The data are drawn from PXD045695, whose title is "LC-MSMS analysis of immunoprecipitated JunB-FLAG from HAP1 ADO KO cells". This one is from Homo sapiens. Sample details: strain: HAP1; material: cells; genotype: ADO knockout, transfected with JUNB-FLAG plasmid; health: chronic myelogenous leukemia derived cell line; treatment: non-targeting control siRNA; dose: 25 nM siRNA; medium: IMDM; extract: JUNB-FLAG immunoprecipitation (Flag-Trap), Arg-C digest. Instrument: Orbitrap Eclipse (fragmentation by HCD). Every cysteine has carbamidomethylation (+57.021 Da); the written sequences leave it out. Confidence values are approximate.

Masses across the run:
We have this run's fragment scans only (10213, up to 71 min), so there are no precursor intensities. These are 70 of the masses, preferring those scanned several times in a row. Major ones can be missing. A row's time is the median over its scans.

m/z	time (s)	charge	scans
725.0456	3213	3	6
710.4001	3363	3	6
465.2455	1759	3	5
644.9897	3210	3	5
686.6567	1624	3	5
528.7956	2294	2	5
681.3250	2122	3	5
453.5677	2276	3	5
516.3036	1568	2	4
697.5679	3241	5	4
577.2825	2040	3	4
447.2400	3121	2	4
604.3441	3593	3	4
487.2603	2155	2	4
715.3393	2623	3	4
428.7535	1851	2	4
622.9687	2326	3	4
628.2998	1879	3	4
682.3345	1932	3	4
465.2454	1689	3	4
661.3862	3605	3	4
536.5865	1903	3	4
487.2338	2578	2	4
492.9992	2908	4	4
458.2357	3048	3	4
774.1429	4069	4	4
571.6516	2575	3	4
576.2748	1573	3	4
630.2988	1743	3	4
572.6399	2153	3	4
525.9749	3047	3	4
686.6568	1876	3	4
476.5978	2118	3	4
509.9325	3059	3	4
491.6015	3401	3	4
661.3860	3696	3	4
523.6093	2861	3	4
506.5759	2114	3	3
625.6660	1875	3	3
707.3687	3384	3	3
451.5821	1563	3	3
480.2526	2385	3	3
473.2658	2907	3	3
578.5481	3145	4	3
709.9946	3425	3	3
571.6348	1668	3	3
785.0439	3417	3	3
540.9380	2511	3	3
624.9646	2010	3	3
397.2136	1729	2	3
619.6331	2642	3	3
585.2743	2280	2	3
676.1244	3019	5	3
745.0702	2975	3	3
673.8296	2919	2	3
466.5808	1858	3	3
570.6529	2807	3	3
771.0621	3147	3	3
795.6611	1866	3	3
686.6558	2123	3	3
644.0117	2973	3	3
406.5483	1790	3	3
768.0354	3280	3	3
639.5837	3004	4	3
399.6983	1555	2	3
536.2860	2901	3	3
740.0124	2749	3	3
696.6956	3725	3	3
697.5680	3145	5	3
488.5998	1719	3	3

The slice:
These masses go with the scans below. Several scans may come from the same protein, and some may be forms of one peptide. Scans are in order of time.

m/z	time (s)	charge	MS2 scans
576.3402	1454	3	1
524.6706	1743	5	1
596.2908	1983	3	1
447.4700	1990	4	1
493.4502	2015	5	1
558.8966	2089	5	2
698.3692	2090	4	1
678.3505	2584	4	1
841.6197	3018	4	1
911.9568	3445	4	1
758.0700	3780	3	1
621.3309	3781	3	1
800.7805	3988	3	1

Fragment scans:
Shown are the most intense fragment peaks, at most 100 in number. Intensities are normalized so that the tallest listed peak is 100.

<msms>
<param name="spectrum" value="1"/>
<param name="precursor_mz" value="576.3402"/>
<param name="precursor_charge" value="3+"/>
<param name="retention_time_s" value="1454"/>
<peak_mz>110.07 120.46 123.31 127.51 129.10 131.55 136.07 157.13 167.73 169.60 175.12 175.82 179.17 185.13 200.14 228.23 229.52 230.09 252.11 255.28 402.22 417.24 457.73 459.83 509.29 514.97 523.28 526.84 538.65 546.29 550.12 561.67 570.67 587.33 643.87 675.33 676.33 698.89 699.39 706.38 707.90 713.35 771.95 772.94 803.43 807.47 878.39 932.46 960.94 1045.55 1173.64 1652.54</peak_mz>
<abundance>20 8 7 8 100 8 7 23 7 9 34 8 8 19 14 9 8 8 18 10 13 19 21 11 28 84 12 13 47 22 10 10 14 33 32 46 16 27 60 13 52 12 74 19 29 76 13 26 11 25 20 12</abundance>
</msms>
Leading candidate: LAKQLKLEKEELER (prob. 99%)
From: TGF-beta-activated kinase 1 and MAP3K7-binding protein 3 (TAB3, Q8N5C8)
Interpreted peaks: [(175.12, "y1"), (417.24, "y3"), (546.29, "y4"), (675.33, "y5"), (803.43, "y6"), (402.22, "y6^2+"), (932.46, "y7"), (1045.55, "y8"), (523.28, "y8^2+"), (1173.64, "y9"), (587.33, "y9^2+"), (643.87, "y10^2+"), (707.90, "y11^2+"), (771.95, "y12^2+"), (514.97, "y12^3+"), (807.47, "y13^2+"), (538.65, "y13^3+"), (185.13, "b2"), (526.84, "b9^2+"), (457.73, "y7-18^2+"), (698.89, "y11-18^2+"), (699.39, "y11-17^2+"), (157.13, "a2"), (570.67, "precursor-17^3+"), (200.14, "internal AK")]

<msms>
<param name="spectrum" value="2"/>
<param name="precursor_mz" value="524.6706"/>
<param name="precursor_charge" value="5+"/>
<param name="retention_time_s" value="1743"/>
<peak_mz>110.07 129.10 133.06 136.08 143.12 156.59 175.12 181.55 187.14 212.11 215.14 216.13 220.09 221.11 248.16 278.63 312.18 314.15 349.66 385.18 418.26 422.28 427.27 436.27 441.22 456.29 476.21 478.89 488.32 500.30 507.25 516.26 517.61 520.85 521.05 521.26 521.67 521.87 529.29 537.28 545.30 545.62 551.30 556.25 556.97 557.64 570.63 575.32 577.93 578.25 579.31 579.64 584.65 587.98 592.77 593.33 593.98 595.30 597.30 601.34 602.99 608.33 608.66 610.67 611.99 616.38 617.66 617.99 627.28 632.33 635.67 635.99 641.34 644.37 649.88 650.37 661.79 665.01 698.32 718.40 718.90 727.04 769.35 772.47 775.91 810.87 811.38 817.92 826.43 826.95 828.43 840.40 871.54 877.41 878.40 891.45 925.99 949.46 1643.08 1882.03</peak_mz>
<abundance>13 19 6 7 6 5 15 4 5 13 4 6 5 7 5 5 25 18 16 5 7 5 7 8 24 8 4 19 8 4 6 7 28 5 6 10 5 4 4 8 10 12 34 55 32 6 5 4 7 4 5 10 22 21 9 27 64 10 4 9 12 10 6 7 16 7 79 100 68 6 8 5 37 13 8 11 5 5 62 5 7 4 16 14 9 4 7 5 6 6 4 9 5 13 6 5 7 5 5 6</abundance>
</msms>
Leading candidate: RISVTSKVQADIHDTQAAAADEHR (prob. 99%)
From: TGF-beta-activated kinase 1 and MAP3K7-binding protein 3 (TAB3, Q8N5C8)
Interpreted peaks: [(175.12, "y1"), (312.18, "y2"), (156.59, "y2^2+"), (441.22, "y3"), (221.11, "y3^2+"), (556.25, "y4"), (278.63, "y4^2+"), (627.28, "y5"), (314.15, "y5^2+"), (698.32, "y6"), (349.66, "y6^2+"), (769.35, "y7"), (385.18, "y7^2+"), (840.40, "y8"), (592.77, "y11^2+"), (478.89, "y13^3+"), (810.87, "y15^2+"), (456.29, "b4"), (644.37, "b6"), (772.47, "b7"), (871.54, "b8"), (436.27, "b8^2+"), (500.30, "b9^2+"), (593.33, "b11^2+"), (649.88, "b12^2+"), (718.40, "b13^2+"), (775.91, "b14^2+"), (517.61, "b14^3+"), (826.43, "b15^2+"), (551.30, "b15^3+"), (593.98, "b16^3+"), (925.99, "b17^2+"), (617.66, "b17^3+"), (641.34, "b18^3+"), (665.01, "b19^3+"), (727.04, "b21^3+"), (212.11, "y3-18^2+"), (476.21, "y9-17^2+"), (427.27, "b8-18^2+"), (817.92, "b15-17^2+"), (616.38, "a6"), (521.26, "precursor-17^5+"), (216.13, "internal SK"), (110.07, "immonium H"), (617.99, "b17^3+ 13C")]

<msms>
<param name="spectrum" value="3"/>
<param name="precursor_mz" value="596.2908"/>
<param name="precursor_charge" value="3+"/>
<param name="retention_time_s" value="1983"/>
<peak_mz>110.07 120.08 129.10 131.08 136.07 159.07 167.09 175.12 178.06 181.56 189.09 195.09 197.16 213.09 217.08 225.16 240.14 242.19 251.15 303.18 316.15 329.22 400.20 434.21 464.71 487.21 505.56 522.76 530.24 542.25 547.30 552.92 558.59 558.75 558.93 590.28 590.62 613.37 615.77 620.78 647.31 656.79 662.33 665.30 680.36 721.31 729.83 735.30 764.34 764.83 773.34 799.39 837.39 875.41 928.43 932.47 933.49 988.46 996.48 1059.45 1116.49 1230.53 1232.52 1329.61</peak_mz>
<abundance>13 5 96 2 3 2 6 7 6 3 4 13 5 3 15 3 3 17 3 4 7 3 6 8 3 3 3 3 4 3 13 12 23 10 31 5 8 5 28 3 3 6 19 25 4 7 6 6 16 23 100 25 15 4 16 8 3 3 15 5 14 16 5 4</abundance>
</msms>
Leading candidate: LKSEVNGMEHDLMQR (prob. 99%)
From: TGF-beta-activated kinase 1 and MAP3K7-binding protein 3 (TAB3, Q8N5C8)
Interpreted peaks: [(175.12, "y1"), (303.18, "y2"), (434.21, "y3"), (547.30, "y4"), (662.33, "y5"), (799.39, "y6"), (400.20, "y6^2+"), (928.43, "y7"), (464.71, "y7^2+"), (1059.45, "y8"), (530.24, "y8^2+"), (1116.49, "y9"), (558.75, "y9^2+"), (1230.53, "y10"), (615.77, "y10^2+"), (1329.61, "y11"), (665.30, "y11^2+"), (729.83, "y12^2+"), (773.34, "y13^2+"), (837.39, "y14^2+"), (558.59, "y14^3+"), (242.19, "b2"), (329.22, "b3"), (620.78, "b11^2+"), (656.79, "y11-17^2+"), (721.31, "y12-17^2+"), (764.34, "y13-18^2+"), (764.83, "y13-17^2+"), (225.16, "b2-17"), (590.28, "precursor-18^3+"), (590.62, "precursor-17^3+"), (189.09, "internal SE-28"), (217.08, "internal SE"), (316.15, "internal SEV"), (110.07, "immonium H"), (558.93, "y14^3+ 13C")]

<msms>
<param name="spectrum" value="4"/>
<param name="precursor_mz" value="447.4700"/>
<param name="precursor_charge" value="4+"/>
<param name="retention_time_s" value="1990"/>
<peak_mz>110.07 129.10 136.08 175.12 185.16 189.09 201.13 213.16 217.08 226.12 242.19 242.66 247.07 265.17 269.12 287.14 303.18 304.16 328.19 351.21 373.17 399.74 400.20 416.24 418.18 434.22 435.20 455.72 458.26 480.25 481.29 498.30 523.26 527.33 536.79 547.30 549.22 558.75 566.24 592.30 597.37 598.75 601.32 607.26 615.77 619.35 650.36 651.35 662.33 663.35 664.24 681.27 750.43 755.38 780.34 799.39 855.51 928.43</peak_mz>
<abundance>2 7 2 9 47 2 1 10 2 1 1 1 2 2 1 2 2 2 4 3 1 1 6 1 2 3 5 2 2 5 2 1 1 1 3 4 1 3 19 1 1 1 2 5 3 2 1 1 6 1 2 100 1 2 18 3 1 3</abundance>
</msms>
Same neutral mass as scan 3, at another charge and at about the same time. Shared peaks include scan 3's y3, y4, y5, y6, y6^2+, y7, y9^2+ and y10^2+.
Leading candidate: LKSEVNGMEHDLMQR (prob. 99%)
From: TGF-beta-activated kinase 1 and MAP3K7-binding protein 3 (TAB3, Q8N5C8)
Interpreted peaks: [(175.12, "y1"), (303.18, "y2"), (434.22, "y3"), (547.30, "y4"), (662.33, "y5"), (799.39, "y6"), (400.20, "y6^2+"), (928.43, "y7"), (558.75, "y9^2+"), (615.77, "y10^2+"), (242.19, "b2"), (458.26, "b4"), (455.72, "y7-18^2+"), (607.26, "y10-17^2+"), (110.07, "immonium H")]
Probable co-eluting peptide: LVDMMER (2+), giving b2 213.16, y2 304.16, b3 328.19, y3 435.20, y4 566.24, y5 681.27, y6 780.34

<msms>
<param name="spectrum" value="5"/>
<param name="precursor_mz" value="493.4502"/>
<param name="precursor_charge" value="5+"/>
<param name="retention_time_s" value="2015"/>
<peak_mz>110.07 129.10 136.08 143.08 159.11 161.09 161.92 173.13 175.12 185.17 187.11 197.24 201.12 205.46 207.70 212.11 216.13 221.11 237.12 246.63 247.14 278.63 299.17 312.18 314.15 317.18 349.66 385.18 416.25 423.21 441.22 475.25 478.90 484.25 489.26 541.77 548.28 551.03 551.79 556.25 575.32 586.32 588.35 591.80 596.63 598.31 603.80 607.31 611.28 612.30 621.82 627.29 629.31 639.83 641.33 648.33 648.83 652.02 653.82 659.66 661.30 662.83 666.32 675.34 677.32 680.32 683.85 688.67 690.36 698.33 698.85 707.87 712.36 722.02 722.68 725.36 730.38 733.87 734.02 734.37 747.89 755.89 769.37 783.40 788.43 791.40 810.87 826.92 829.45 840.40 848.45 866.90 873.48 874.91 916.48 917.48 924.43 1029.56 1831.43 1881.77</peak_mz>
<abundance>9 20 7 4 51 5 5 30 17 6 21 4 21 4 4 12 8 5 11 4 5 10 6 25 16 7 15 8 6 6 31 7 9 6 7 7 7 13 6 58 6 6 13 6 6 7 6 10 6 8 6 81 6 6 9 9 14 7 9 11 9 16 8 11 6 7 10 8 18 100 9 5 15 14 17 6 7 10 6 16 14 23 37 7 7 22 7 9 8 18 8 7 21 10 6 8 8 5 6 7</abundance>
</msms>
Relative to scan 2, this peptide measures about 156.10 Da lighter. The peaks in common include scan 2's y5^2+, y6, y6^2+, y7, y7^2+, y8, y13^3+ and y15^2+.
Leading candidate: ISVTSKVQADIHDTQAAAADEHR (prob. 99%)
From: TGF-beta-activated kinase 1 and MAP3K7-binding protein 3 (TAB3, Q8N5C8)
Interpreted peaks: [(175.12, "y1"), (312.18, "y2"), (441.22, "y3"), (221.11, "y3^2+"), (556.25, "y4"), (278.63, "y4^2+"), (627.29, "y5"), (314.15, "y5^2+"), (698.33, "y6"), (349.66, "y6^2+"), (769.37, "y7"), (385.18, "y7^2+"), (840.40, "y8"), (661.30, "y12^2+"), (478.90, "y13^3+"), (810.87, "y15^2+"), (874.91, "y16^2+"), (924.43, "y17^2+"), (722.02, "y20^3+"), (201.12, "b2"), (1029.56, "b10"), (423.21, "y3-18"), (212.11, "y3-18^2+"), (680.32, "y6-18"), (173.13, "a2"), (143.08, "internal AA"), (159.11, "internal SV-28"), (187.11, "internal SV"), (216.13, "internal SK"), (317.18, "internal TSK"), (416.25, "internal VTSK"), (110.07, "immonium H")]

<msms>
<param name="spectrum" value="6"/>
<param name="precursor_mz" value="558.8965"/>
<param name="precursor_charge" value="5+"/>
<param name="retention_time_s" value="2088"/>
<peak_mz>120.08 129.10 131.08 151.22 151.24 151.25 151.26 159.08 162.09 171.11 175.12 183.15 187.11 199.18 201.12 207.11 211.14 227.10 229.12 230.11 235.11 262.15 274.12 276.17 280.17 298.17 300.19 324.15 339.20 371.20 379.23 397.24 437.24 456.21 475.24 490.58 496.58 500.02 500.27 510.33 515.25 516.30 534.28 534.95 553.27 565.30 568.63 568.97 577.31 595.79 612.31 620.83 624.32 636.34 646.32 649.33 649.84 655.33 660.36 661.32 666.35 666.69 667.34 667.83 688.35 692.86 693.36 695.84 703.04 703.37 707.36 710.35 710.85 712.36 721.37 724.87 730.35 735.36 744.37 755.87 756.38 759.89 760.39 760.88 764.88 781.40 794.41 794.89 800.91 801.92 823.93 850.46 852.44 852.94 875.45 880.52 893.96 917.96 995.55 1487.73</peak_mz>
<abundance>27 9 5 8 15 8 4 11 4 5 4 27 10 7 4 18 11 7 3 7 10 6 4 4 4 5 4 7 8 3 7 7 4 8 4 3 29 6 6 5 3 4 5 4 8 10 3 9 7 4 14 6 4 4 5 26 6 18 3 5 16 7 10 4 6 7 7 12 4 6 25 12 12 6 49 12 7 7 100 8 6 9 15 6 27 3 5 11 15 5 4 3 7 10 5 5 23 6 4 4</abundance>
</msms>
Leading candidate: SAAPEPIQPISVIPGSGGEKGSHKYQR (prob. 99%)
From: TGF-beta-activated kinase 1 and MAP3K7-binding protein 3 (TAB3, Q8N5C8)
Interpreted peaks: [(175.12, "y1"), (875.45, "y7"), (667.34, "y12^2+"), (695.84, "y13^2+"), (1487.73, "y14"), (744.37, "y14^2+"), (496.58, "y14^3+"), (800.91, "y15^2+"), (534.28, "y15^3+"), (850.46, "y16^2+"), (893.96, "y17^2+"), (159.08, "b2"), (230.11, "b3"), (456.21, "b5"), (553.27, "b6"), (666.35, "b7"), (794.41, "b8"), (577.31, "y4-17"), (735.36, "y14-18^2+"), (131.08, "a2"), (280.17, "internal PIS-18"), (298.17, "internal PIS"), (300.19, "internal ISV"), (324.15, "internal PEP"), (339.20, "internal PIQ"), (397.24, "internal PISV"), (437.24, "internal PEPI"), (510.33, "internal PISVI"), (565.30, "internal PEPIQ")]

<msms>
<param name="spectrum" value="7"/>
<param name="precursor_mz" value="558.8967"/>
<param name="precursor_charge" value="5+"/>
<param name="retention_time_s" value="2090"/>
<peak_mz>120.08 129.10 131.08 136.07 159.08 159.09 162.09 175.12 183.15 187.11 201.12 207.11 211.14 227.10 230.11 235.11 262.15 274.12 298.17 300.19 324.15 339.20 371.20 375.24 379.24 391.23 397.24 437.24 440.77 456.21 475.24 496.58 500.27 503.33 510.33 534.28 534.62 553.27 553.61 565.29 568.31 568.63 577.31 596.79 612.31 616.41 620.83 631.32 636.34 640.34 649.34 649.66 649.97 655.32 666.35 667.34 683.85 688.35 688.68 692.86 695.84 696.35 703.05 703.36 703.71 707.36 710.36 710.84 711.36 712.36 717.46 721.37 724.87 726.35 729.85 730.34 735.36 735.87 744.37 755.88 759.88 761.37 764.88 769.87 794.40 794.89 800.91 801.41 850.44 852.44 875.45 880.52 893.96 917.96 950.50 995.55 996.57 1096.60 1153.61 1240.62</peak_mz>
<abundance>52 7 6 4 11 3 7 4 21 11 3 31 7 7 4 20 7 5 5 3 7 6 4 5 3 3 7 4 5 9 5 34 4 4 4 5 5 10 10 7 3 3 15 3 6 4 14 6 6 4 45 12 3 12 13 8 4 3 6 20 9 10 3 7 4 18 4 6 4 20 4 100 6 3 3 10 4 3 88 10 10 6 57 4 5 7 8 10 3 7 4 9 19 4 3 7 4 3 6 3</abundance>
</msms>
The same precursor as scan 6 and at about the same time. The peaks in common include scan 6's y12^2+, y13^2+, y14^2+, y14^3+, y15^2+, y15^3+, y16^2+ and y17^2+.
Leading candidate: SAAPEPIQPISVIPGSGGEKGSHKYQR (prob. 99%)
From: TGF-beta-activated kinase 1 and MAP3K7-binding protein 3 (TAB3, Q8N5C8)
Interpreted peaks: [(175.12, "y1"), (875.45, "y7"), (667.34, "y12^2+"), (695.84, "y13^2+"), (744.37, "y14^2+"), (496.58, "y14^3+"), (800.91, "y15^2+"), (534.28, "y15^3+"), (850.44, "y16^2+"), (893.96, "y17^2+"), (950.50, "y18^2+"), (159.08, "b2"), (230.11, "b3"), (456.21, "b5"), (553.27, "b6"), (666.35, "b7"), (794.40, "b8"), (577.31, "y4-17"), (801.41, "y6-17"), (735.36, "y14-18^2+"), (735.87, "y14-17^2+"), (131.08, "a2"), (298.17, "internal PIS"), (300.19, "internal ISV"), (324.15, "internal PEP"), (339.20, "internal PIQ"), (397.24, "internal PISV"), (437.24, "internal PEPI"), (510.33, "internal PISVI"), (565.29, "internal PEPIQ"), (136.07, "immonium Y"), (534.62, "y15^3+ 13C"), (696.35, "y13^2+ 13C")]

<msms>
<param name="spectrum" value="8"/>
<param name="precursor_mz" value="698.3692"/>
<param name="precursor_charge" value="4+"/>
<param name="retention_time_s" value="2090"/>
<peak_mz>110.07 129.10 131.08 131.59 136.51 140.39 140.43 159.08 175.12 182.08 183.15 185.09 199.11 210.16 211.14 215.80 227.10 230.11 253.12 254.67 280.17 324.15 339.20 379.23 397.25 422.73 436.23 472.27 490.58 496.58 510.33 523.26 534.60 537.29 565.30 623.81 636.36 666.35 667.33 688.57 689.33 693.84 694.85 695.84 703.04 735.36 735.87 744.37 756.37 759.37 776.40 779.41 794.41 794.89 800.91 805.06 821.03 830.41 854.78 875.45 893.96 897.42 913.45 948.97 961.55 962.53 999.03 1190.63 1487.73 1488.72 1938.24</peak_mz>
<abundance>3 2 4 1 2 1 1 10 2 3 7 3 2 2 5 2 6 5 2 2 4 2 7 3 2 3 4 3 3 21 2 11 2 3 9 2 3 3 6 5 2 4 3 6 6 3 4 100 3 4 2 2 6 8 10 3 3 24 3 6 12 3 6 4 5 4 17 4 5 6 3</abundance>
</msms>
The same neutral mass as scan 7, at another charge and at about the same time. The peaks in common include scan 7's y1, y7, y12^2+, y13^2+, y14^2+, y14^3+, y15^2+ and y17^2+.
Leading candidate: SAAPEPIQPISVIPGSGGEKGSHKYQR (prob. 90%)
From: TGF-beta-activated kinase 1 and MAP3K7-binding protein 3 (TAB3, Q8N5C8)
Interpreted peaks: [(175.12, "y1"), (875.45, "y7"), (623.81, "y11^2+"), (667.33, "y12^2+"), (695.84, "y13^2+"), (1487.73, "y14"), (744.37, "y14^2+"), (496.58, "y14^3+"), (800.91, "y15^2+"), (893.96, "y17^2+"), (999.03, "y19^2+"), (159.08, "b2"), (230.11, "b3"), (794.41, "b8"), (1190.63, "b12"), (735.36, "y14-18^2+"), (131.08, "a2"), (183.15, "internal PI-28"), (199.11, "internal PE-28"), (211.14, "internal PI"), (227.10, "internal PE"), (324.15, "internal PEP"), (339.20, "internal PIQ"), (397.25, "internal PISV"), (510.33, "internal PISVI"), (565.30, "internal PEPIQ"), (110.07, "immonium H"), (735.87, "y14-18^2+ 13C")]

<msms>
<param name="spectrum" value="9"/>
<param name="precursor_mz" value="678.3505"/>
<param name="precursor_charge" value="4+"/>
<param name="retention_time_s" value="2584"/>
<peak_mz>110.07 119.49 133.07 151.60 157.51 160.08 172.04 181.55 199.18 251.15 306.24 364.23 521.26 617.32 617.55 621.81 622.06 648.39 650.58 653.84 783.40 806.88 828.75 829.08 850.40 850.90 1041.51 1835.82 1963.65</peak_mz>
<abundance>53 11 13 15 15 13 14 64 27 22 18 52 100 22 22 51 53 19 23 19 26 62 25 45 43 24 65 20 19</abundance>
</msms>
Leading candidate: LLHINLGIHSPSSYHPGDGAQLNGGR (prob. 60%) or something else (prob. 40%)
From: TGF-beta-activated kinase 1 and MAP3K7-binding protein 3 (TAB3, Q8N5C8), if the peptide is right
Interpreted peaks: [(1041.51, "y11"), (521.26, "y11^2+"), (806.88, "y16^2+"), (850.40, "y17^2+"), (828.75, "y24^3+"), (621.81, "y24^4+"), (364.23, "b3"), (199.18, "a2"), (251.15, "internal LH"), (110.07, "immonium H"), (622.06, "y24^4+ 13C"), (829.08, "y24^3+ 13C")]

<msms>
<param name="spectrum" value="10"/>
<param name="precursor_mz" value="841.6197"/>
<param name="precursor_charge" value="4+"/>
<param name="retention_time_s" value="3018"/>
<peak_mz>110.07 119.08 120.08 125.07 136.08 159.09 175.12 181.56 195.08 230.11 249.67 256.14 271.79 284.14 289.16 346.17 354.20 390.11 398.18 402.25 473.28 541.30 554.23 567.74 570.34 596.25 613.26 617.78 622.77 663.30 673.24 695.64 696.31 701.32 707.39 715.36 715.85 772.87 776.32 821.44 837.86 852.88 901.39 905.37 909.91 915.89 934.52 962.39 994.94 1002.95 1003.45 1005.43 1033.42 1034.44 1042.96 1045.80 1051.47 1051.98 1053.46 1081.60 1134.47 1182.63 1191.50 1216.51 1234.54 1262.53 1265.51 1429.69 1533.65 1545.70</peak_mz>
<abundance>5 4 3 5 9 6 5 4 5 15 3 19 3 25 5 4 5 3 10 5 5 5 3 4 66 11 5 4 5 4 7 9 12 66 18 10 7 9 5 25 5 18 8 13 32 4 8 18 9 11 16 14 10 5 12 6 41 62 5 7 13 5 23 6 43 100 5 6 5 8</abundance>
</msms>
Leading candidate: TQPRDEDYEGAPWNCDSCTFLNHPALNR (prob. 99%)
From: TGF-beta-activated kinase 1 and MAP3K7-binding protein 3 (TAB3, Q8N5C8)
Interpreted peaks: [(175.12, "y1"), (289.16, "y2"), (402.25, "y3"), (473.28, "y4"), (570.34, "y5"), (707.39, "y6"), (354.20, "y6^2+"), (821.44, "y7"), (934.52, "y8"), (1081.60, "y9"), (541.30, "y9^2+"), (1182.63, "y10"), (1429.69, "y12"), (715.36, "y12^2+"), (772.87, "y13^2+"), (852.88, "y14^2+"), (909.91, "y15^2+"), (1002.95, "y16^2+"), (1051.47, "y17^2+"), (701.32, "y17^3+"), (230.11, "b2"), (1005.43, "b8"), (1134.47, "b9"), (567.74, "b9^2+"), (1191.50, "b10"), (596.25, "b10^2+"), (1262.53, "b11"), (901.39, "y15-17^2+"), (1042.96, "y17-17^2+"), (622.77, "b11-18^2+"), (1234.54, "a11"), (256.14, "internal PW-28"), (284.14, "internal PW"), (390.11, "internal NCD"), (398.18, "internal PWN"), (613.26, "internal PRDED"), (673.24, "internal PWNCD"), (776.32, "internal PRDEDY"), (110.07, "immonium H"), (120.08, "immonium F"), (136.08, "immonium Y"), (159.09, "immonium W"), (1003.45, "y16^2+ 13C"), (1051.98, "y17^2+ 13C")]

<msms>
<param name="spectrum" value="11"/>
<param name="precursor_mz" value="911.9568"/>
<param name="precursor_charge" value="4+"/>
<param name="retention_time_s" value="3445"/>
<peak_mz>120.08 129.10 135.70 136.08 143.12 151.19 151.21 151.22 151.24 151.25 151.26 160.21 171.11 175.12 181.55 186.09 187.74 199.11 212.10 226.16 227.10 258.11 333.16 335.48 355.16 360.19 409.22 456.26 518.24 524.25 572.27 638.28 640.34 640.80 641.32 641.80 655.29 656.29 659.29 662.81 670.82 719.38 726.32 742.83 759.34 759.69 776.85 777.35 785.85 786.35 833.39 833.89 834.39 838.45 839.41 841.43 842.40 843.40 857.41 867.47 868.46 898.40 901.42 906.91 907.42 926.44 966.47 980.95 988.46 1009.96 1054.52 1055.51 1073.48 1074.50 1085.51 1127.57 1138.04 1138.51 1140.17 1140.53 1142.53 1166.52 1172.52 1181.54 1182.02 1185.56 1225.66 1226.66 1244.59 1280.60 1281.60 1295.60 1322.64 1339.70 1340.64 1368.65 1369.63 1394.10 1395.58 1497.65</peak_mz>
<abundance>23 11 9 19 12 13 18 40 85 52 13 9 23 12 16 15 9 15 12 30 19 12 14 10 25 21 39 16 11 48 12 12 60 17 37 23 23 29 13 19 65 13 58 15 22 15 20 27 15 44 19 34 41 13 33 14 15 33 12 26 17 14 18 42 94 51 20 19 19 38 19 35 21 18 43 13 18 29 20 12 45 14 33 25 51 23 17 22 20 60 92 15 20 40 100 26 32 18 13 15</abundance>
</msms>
Leading candidate: GISSQPKPPFSVNPVYITYTQPTGPSCTPSPSPR (prob. 90%)
From: TGF-beta-activated kinase 1 and MAP3K7-binding protein 3 (TAB3, Q8N5C8)
Interpreted peaks: [(175.12, "y1"), (456.26, "y4"), (640.34, "y6"), (901.42, "y8"), (988.46, "y9"), (1085.51, "y10"), (1142.53, "y11"), (1340.64, "y13"), (670.82, "y13^2+"), (1055.51, "y19^2+"), (171.11, "b2"), (1225.66, "b12"), (1339.70, "b13"), (726.32, "y14-17^2+"), (776.85, "y15-17^2+"), (1368.65, "y25-17^2+"), (841.43, "b16-17^2+"), (143.12, "a2"), (360.19, "internal PVY"), (120.08, "immonium F"), (136.08, "immonium Y"), (777.35, "y15-17^2+ 13C"), (1226.66, "b12 13C")]
Probable co-eluting peptide: TPVQDHRSEQSSMSIEFGQESPEQSLAMDFSR (4+), giving b2 199.11, y3 409.22, y4 524.25, y5 655.29, y7 839.41, y8 926.44, y11 1280.60

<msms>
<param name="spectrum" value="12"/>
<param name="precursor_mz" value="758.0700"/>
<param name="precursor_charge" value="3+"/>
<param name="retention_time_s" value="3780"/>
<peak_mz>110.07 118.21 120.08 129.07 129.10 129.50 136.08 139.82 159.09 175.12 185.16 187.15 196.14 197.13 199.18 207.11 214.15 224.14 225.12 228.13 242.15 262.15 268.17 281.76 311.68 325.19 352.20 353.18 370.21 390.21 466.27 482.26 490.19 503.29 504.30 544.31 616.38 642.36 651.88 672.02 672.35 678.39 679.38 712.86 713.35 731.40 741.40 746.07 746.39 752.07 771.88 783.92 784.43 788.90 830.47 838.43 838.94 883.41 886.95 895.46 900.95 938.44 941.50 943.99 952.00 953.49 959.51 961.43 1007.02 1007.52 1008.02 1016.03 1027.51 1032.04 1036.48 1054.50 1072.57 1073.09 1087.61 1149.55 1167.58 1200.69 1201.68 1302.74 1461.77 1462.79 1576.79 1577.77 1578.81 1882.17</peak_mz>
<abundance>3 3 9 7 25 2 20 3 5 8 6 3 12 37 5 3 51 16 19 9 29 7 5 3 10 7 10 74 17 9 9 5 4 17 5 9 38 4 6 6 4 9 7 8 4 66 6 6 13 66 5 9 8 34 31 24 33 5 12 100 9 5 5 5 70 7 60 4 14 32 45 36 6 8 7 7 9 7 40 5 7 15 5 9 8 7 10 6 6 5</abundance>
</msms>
Leading candidate: QLQINVDCTLKEVDLLQSR (prob. 99%)
From: TGF-beta-activated kinase 1 and MAP3K7-binding protein 3 (TAB3, Q8N5C8)
Interpreted peaks: [(175.12, "y1"), (262.15, "y2"), (390.21, "y3"), (503.29, "y4"), (616.38, "y5"), (731.40, "y6"), (830.47, "y7"), (959.51, "y8"), (1087.61, "y9"), (544.31, "y9^2+"), (1200.69, "y10"), (1461.77, "y12"), (1576.79, "y13"), (788.90, "y13^2+"), (838.43, "y14^2+"), (895.46, "y15^2+"), (952.00, "y16^2+"), (1016.03, "y17^2+"), (1072.57, "y18^2+"), (242.15, "b2"), (370.21, "b3"), (941.50, "y8-18"), (642.36, "y11-18^2+"), (886.95, "y15-17^2+"), (1007.02, "y17-18^2+"), (1007.52, "y17-17^2+"), (224.14, "b2-18"), (225.12, "b2-17"), (352.20, "b3-18"), (353.18, "b3-17"), (466.27, "b4-17"), (678.39, "b6-18"), (679.38, "b6-17"), (1054.50, "b9-18"), (1167.58, "b10-18"), (712.86, "b12-18^2+"), (713.35, "b12-17^2+"), (214.15, "a2"), (752.07, "precursor-18^3+"), (228.13, "internal IN"), (838.94, "y14^2+ 13C"), (1008.02, "y17-17^2+ 13C")]

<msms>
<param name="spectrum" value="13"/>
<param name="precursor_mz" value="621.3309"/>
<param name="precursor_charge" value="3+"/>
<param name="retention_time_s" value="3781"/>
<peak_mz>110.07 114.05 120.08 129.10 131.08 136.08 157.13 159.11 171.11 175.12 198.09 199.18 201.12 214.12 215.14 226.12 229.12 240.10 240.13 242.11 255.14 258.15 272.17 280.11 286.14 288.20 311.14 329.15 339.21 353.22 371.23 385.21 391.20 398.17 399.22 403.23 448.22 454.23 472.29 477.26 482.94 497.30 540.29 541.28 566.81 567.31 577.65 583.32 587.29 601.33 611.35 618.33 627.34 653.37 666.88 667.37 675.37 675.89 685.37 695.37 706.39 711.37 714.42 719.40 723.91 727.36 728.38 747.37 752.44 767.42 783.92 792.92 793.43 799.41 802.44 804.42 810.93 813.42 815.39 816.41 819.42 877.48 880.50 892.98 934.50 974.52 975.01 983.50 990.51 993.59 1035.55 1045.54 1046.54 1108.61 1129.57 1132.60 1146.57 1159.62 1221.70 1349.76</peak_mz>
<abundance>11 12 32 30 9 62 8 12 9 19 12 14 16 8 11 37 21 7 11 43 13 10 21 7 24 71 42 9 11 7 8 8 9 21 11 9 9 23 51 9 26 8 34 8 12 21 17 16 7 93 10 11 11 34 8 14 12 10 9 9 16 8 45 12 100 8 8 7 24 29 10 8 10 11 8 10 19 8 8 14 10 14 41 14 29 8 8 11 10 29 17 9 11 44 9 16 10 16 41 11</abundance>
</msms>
Leading candidate: (ac)-AQSSPQLDIQVLHDLR (prob. 99%)
From: TGF-beta-activated kinase 1 and MAP3K7-binding protein 3 (TAB3, Q8N5C8)
Interpreted peaks: [(175.12, "y1"), (288.20, "y2"), (403.23, "y3"), (540.29, "y4"), (653.37, "y5"), (752.44, "y6"), (880.50, "y7"), (993.59, "y8"), (497.30, "y8^2+"), (1108.61, "y9"), (1221.70, "y10"), (611.35, "y10^2+"), (1349.76, "y11"), (675.37, "y11^2+"), (723.91, "y12^2+"), (767.42, "y13^2+"), (810.93, "y14^2+"), (114.05, "b1"), (242.11, "b2"), (329.15, "b3"), (311.14, "b3-18"), (398.17, "b4-18"), (214.12, "a2"), (339.21, "internal PQL"), (454.23, "internal PQLD"), (110.07, "immonium H")]
Probable co-eluting peptide: LDGLVETPTGYIESLPR (3+), giving b2 229.12, y2 272.17, b3 286.14, y4 472.29, y5 601.33, b6 627.34, y6 714.42, b7 728.38, y7 877.48, y8 934.50, b10 983.50, y9 1035.55, y10 1132.60, b11 1146.57

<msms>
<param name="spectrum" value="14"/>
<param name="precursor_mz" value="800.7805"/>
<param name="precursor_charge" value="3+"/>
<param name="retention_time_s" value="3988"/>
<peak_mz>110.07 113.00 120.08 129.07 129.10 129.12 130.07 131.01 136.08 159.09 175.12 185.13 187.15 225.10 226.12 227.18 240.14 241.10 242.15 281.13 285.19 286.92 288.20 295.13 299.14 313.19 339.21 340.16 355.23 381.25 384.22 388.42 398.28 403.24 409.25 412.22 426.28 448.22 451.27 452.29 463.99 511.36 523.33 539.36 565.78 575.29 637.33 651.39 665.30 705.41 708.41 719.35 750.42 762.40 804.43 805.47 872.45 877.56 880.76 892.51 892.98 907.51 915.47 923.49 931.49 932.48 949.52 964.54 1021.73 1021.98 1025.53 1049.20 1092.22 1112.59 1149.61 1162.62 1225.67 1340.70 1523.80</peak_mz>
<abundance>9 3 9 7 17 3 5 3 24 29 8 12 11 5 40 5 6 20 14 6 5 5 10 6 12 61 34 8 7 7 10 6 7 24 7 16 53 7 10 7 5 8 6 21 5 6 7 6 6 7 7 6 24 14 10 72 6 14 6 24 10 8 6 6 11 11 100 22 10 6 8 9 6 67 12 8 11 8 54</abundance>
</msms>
Leading candidate: ALQILPQIPSNLYGSPGSIYIR (prob. 99%)
From: TGF-beta-activated kinase 1 and MAP3K7-binding protein 3 (TAB3, Q8N5C8)
Interpreted peaks: [(175.12, "y1"), (288.20, "y2"), (451.27, "y3"), (651.39, "y5"), (708.41, "y6"), (805.47, "y7"), (403.24, "y7^2+"), (892.51, "y8"), (949.52, "y9"), (1112.59, "y10"), (1225.67, "y11"), (1523.80, "y14"), (762.40, "y14^2+"), (931.49, "y17^2+"), (185.13, "b2"), (313.19, "b3"), (426.28, "b4"), (539.36, "b5"), (877.56, "b8"), (932.48, "y9-17"), (409.25, "b4-17"), (285.19, "a3"), (398.28, "a4"), (511.36, "a5"), (226.12, "internal PQ"), (227.18, "internal IL"), (242.15, "internal LQ"), (281.13, "internal PSN-18"), (299.14, "internal PSN"), (339.21, "internal LPQ"), (355.23, "internal LQI"), (412.22, "internal IPSN"), (575.29, "internal PSNLY"), (637.33, "internal PQIPSN"), (136.08, "immonium Y")]

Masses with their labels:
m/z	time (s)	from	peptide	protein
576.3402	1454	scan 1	LAKQLKLEKEELER	TAB3
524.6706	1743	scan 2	RISVTSKVQADIHDTQAAAADEHR	TAB3
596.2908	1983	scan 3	LKSEVNGMEHDLMQR	TAB3
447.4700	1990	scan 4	LKSEVNGMEHDLMQR	TAB3
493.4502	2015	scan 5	ISVTSKVQADIHDTQAAAADEHR	TAB3
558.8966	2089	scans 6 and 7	SAAPEPIQPISVIPGSGGEKGSHKYQR	TAB3
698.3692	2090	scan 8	SAAPEPIQPISVIPGSGGEKGSHKYQR	TAB3
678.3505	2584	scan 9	LLHINLGIHSPSSYHPGDGAQLNGGR (uncertain)	TAB3, if the peptide is right
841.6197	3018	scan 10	TQPRDEDYEGAPWNCDSCTFLNHPALNR	TAB3
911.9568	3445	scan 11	GISSQPKPPFSVNPVYITYTQPTGPSCTPSPSPR	TAB3
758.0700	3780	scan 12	QLQINVDCTLKEVDLLQSR	TAB3
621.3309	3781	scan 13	(ac)-AQSSPQLDIQVLHDLR	TAB3
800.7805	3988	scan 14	ALQILPQIPSNLYGSPGSIYIR	TAB3

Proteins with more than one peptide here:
- Scans 1, 2, 3, 4, 5, 6, 7, 8, 10, 11, 12, 13 and 14: 10 peptides of TGF-beta-activated kinase 1 and MAP3K7-binding protein 3 (TAB3, Q8N5C8). These scans cover residues 2-17, 212-233, 413-446, 477-503, 529-557, 583-601, 643-666 and 675-702 of its 712 residues. Scan 9 may belong here too.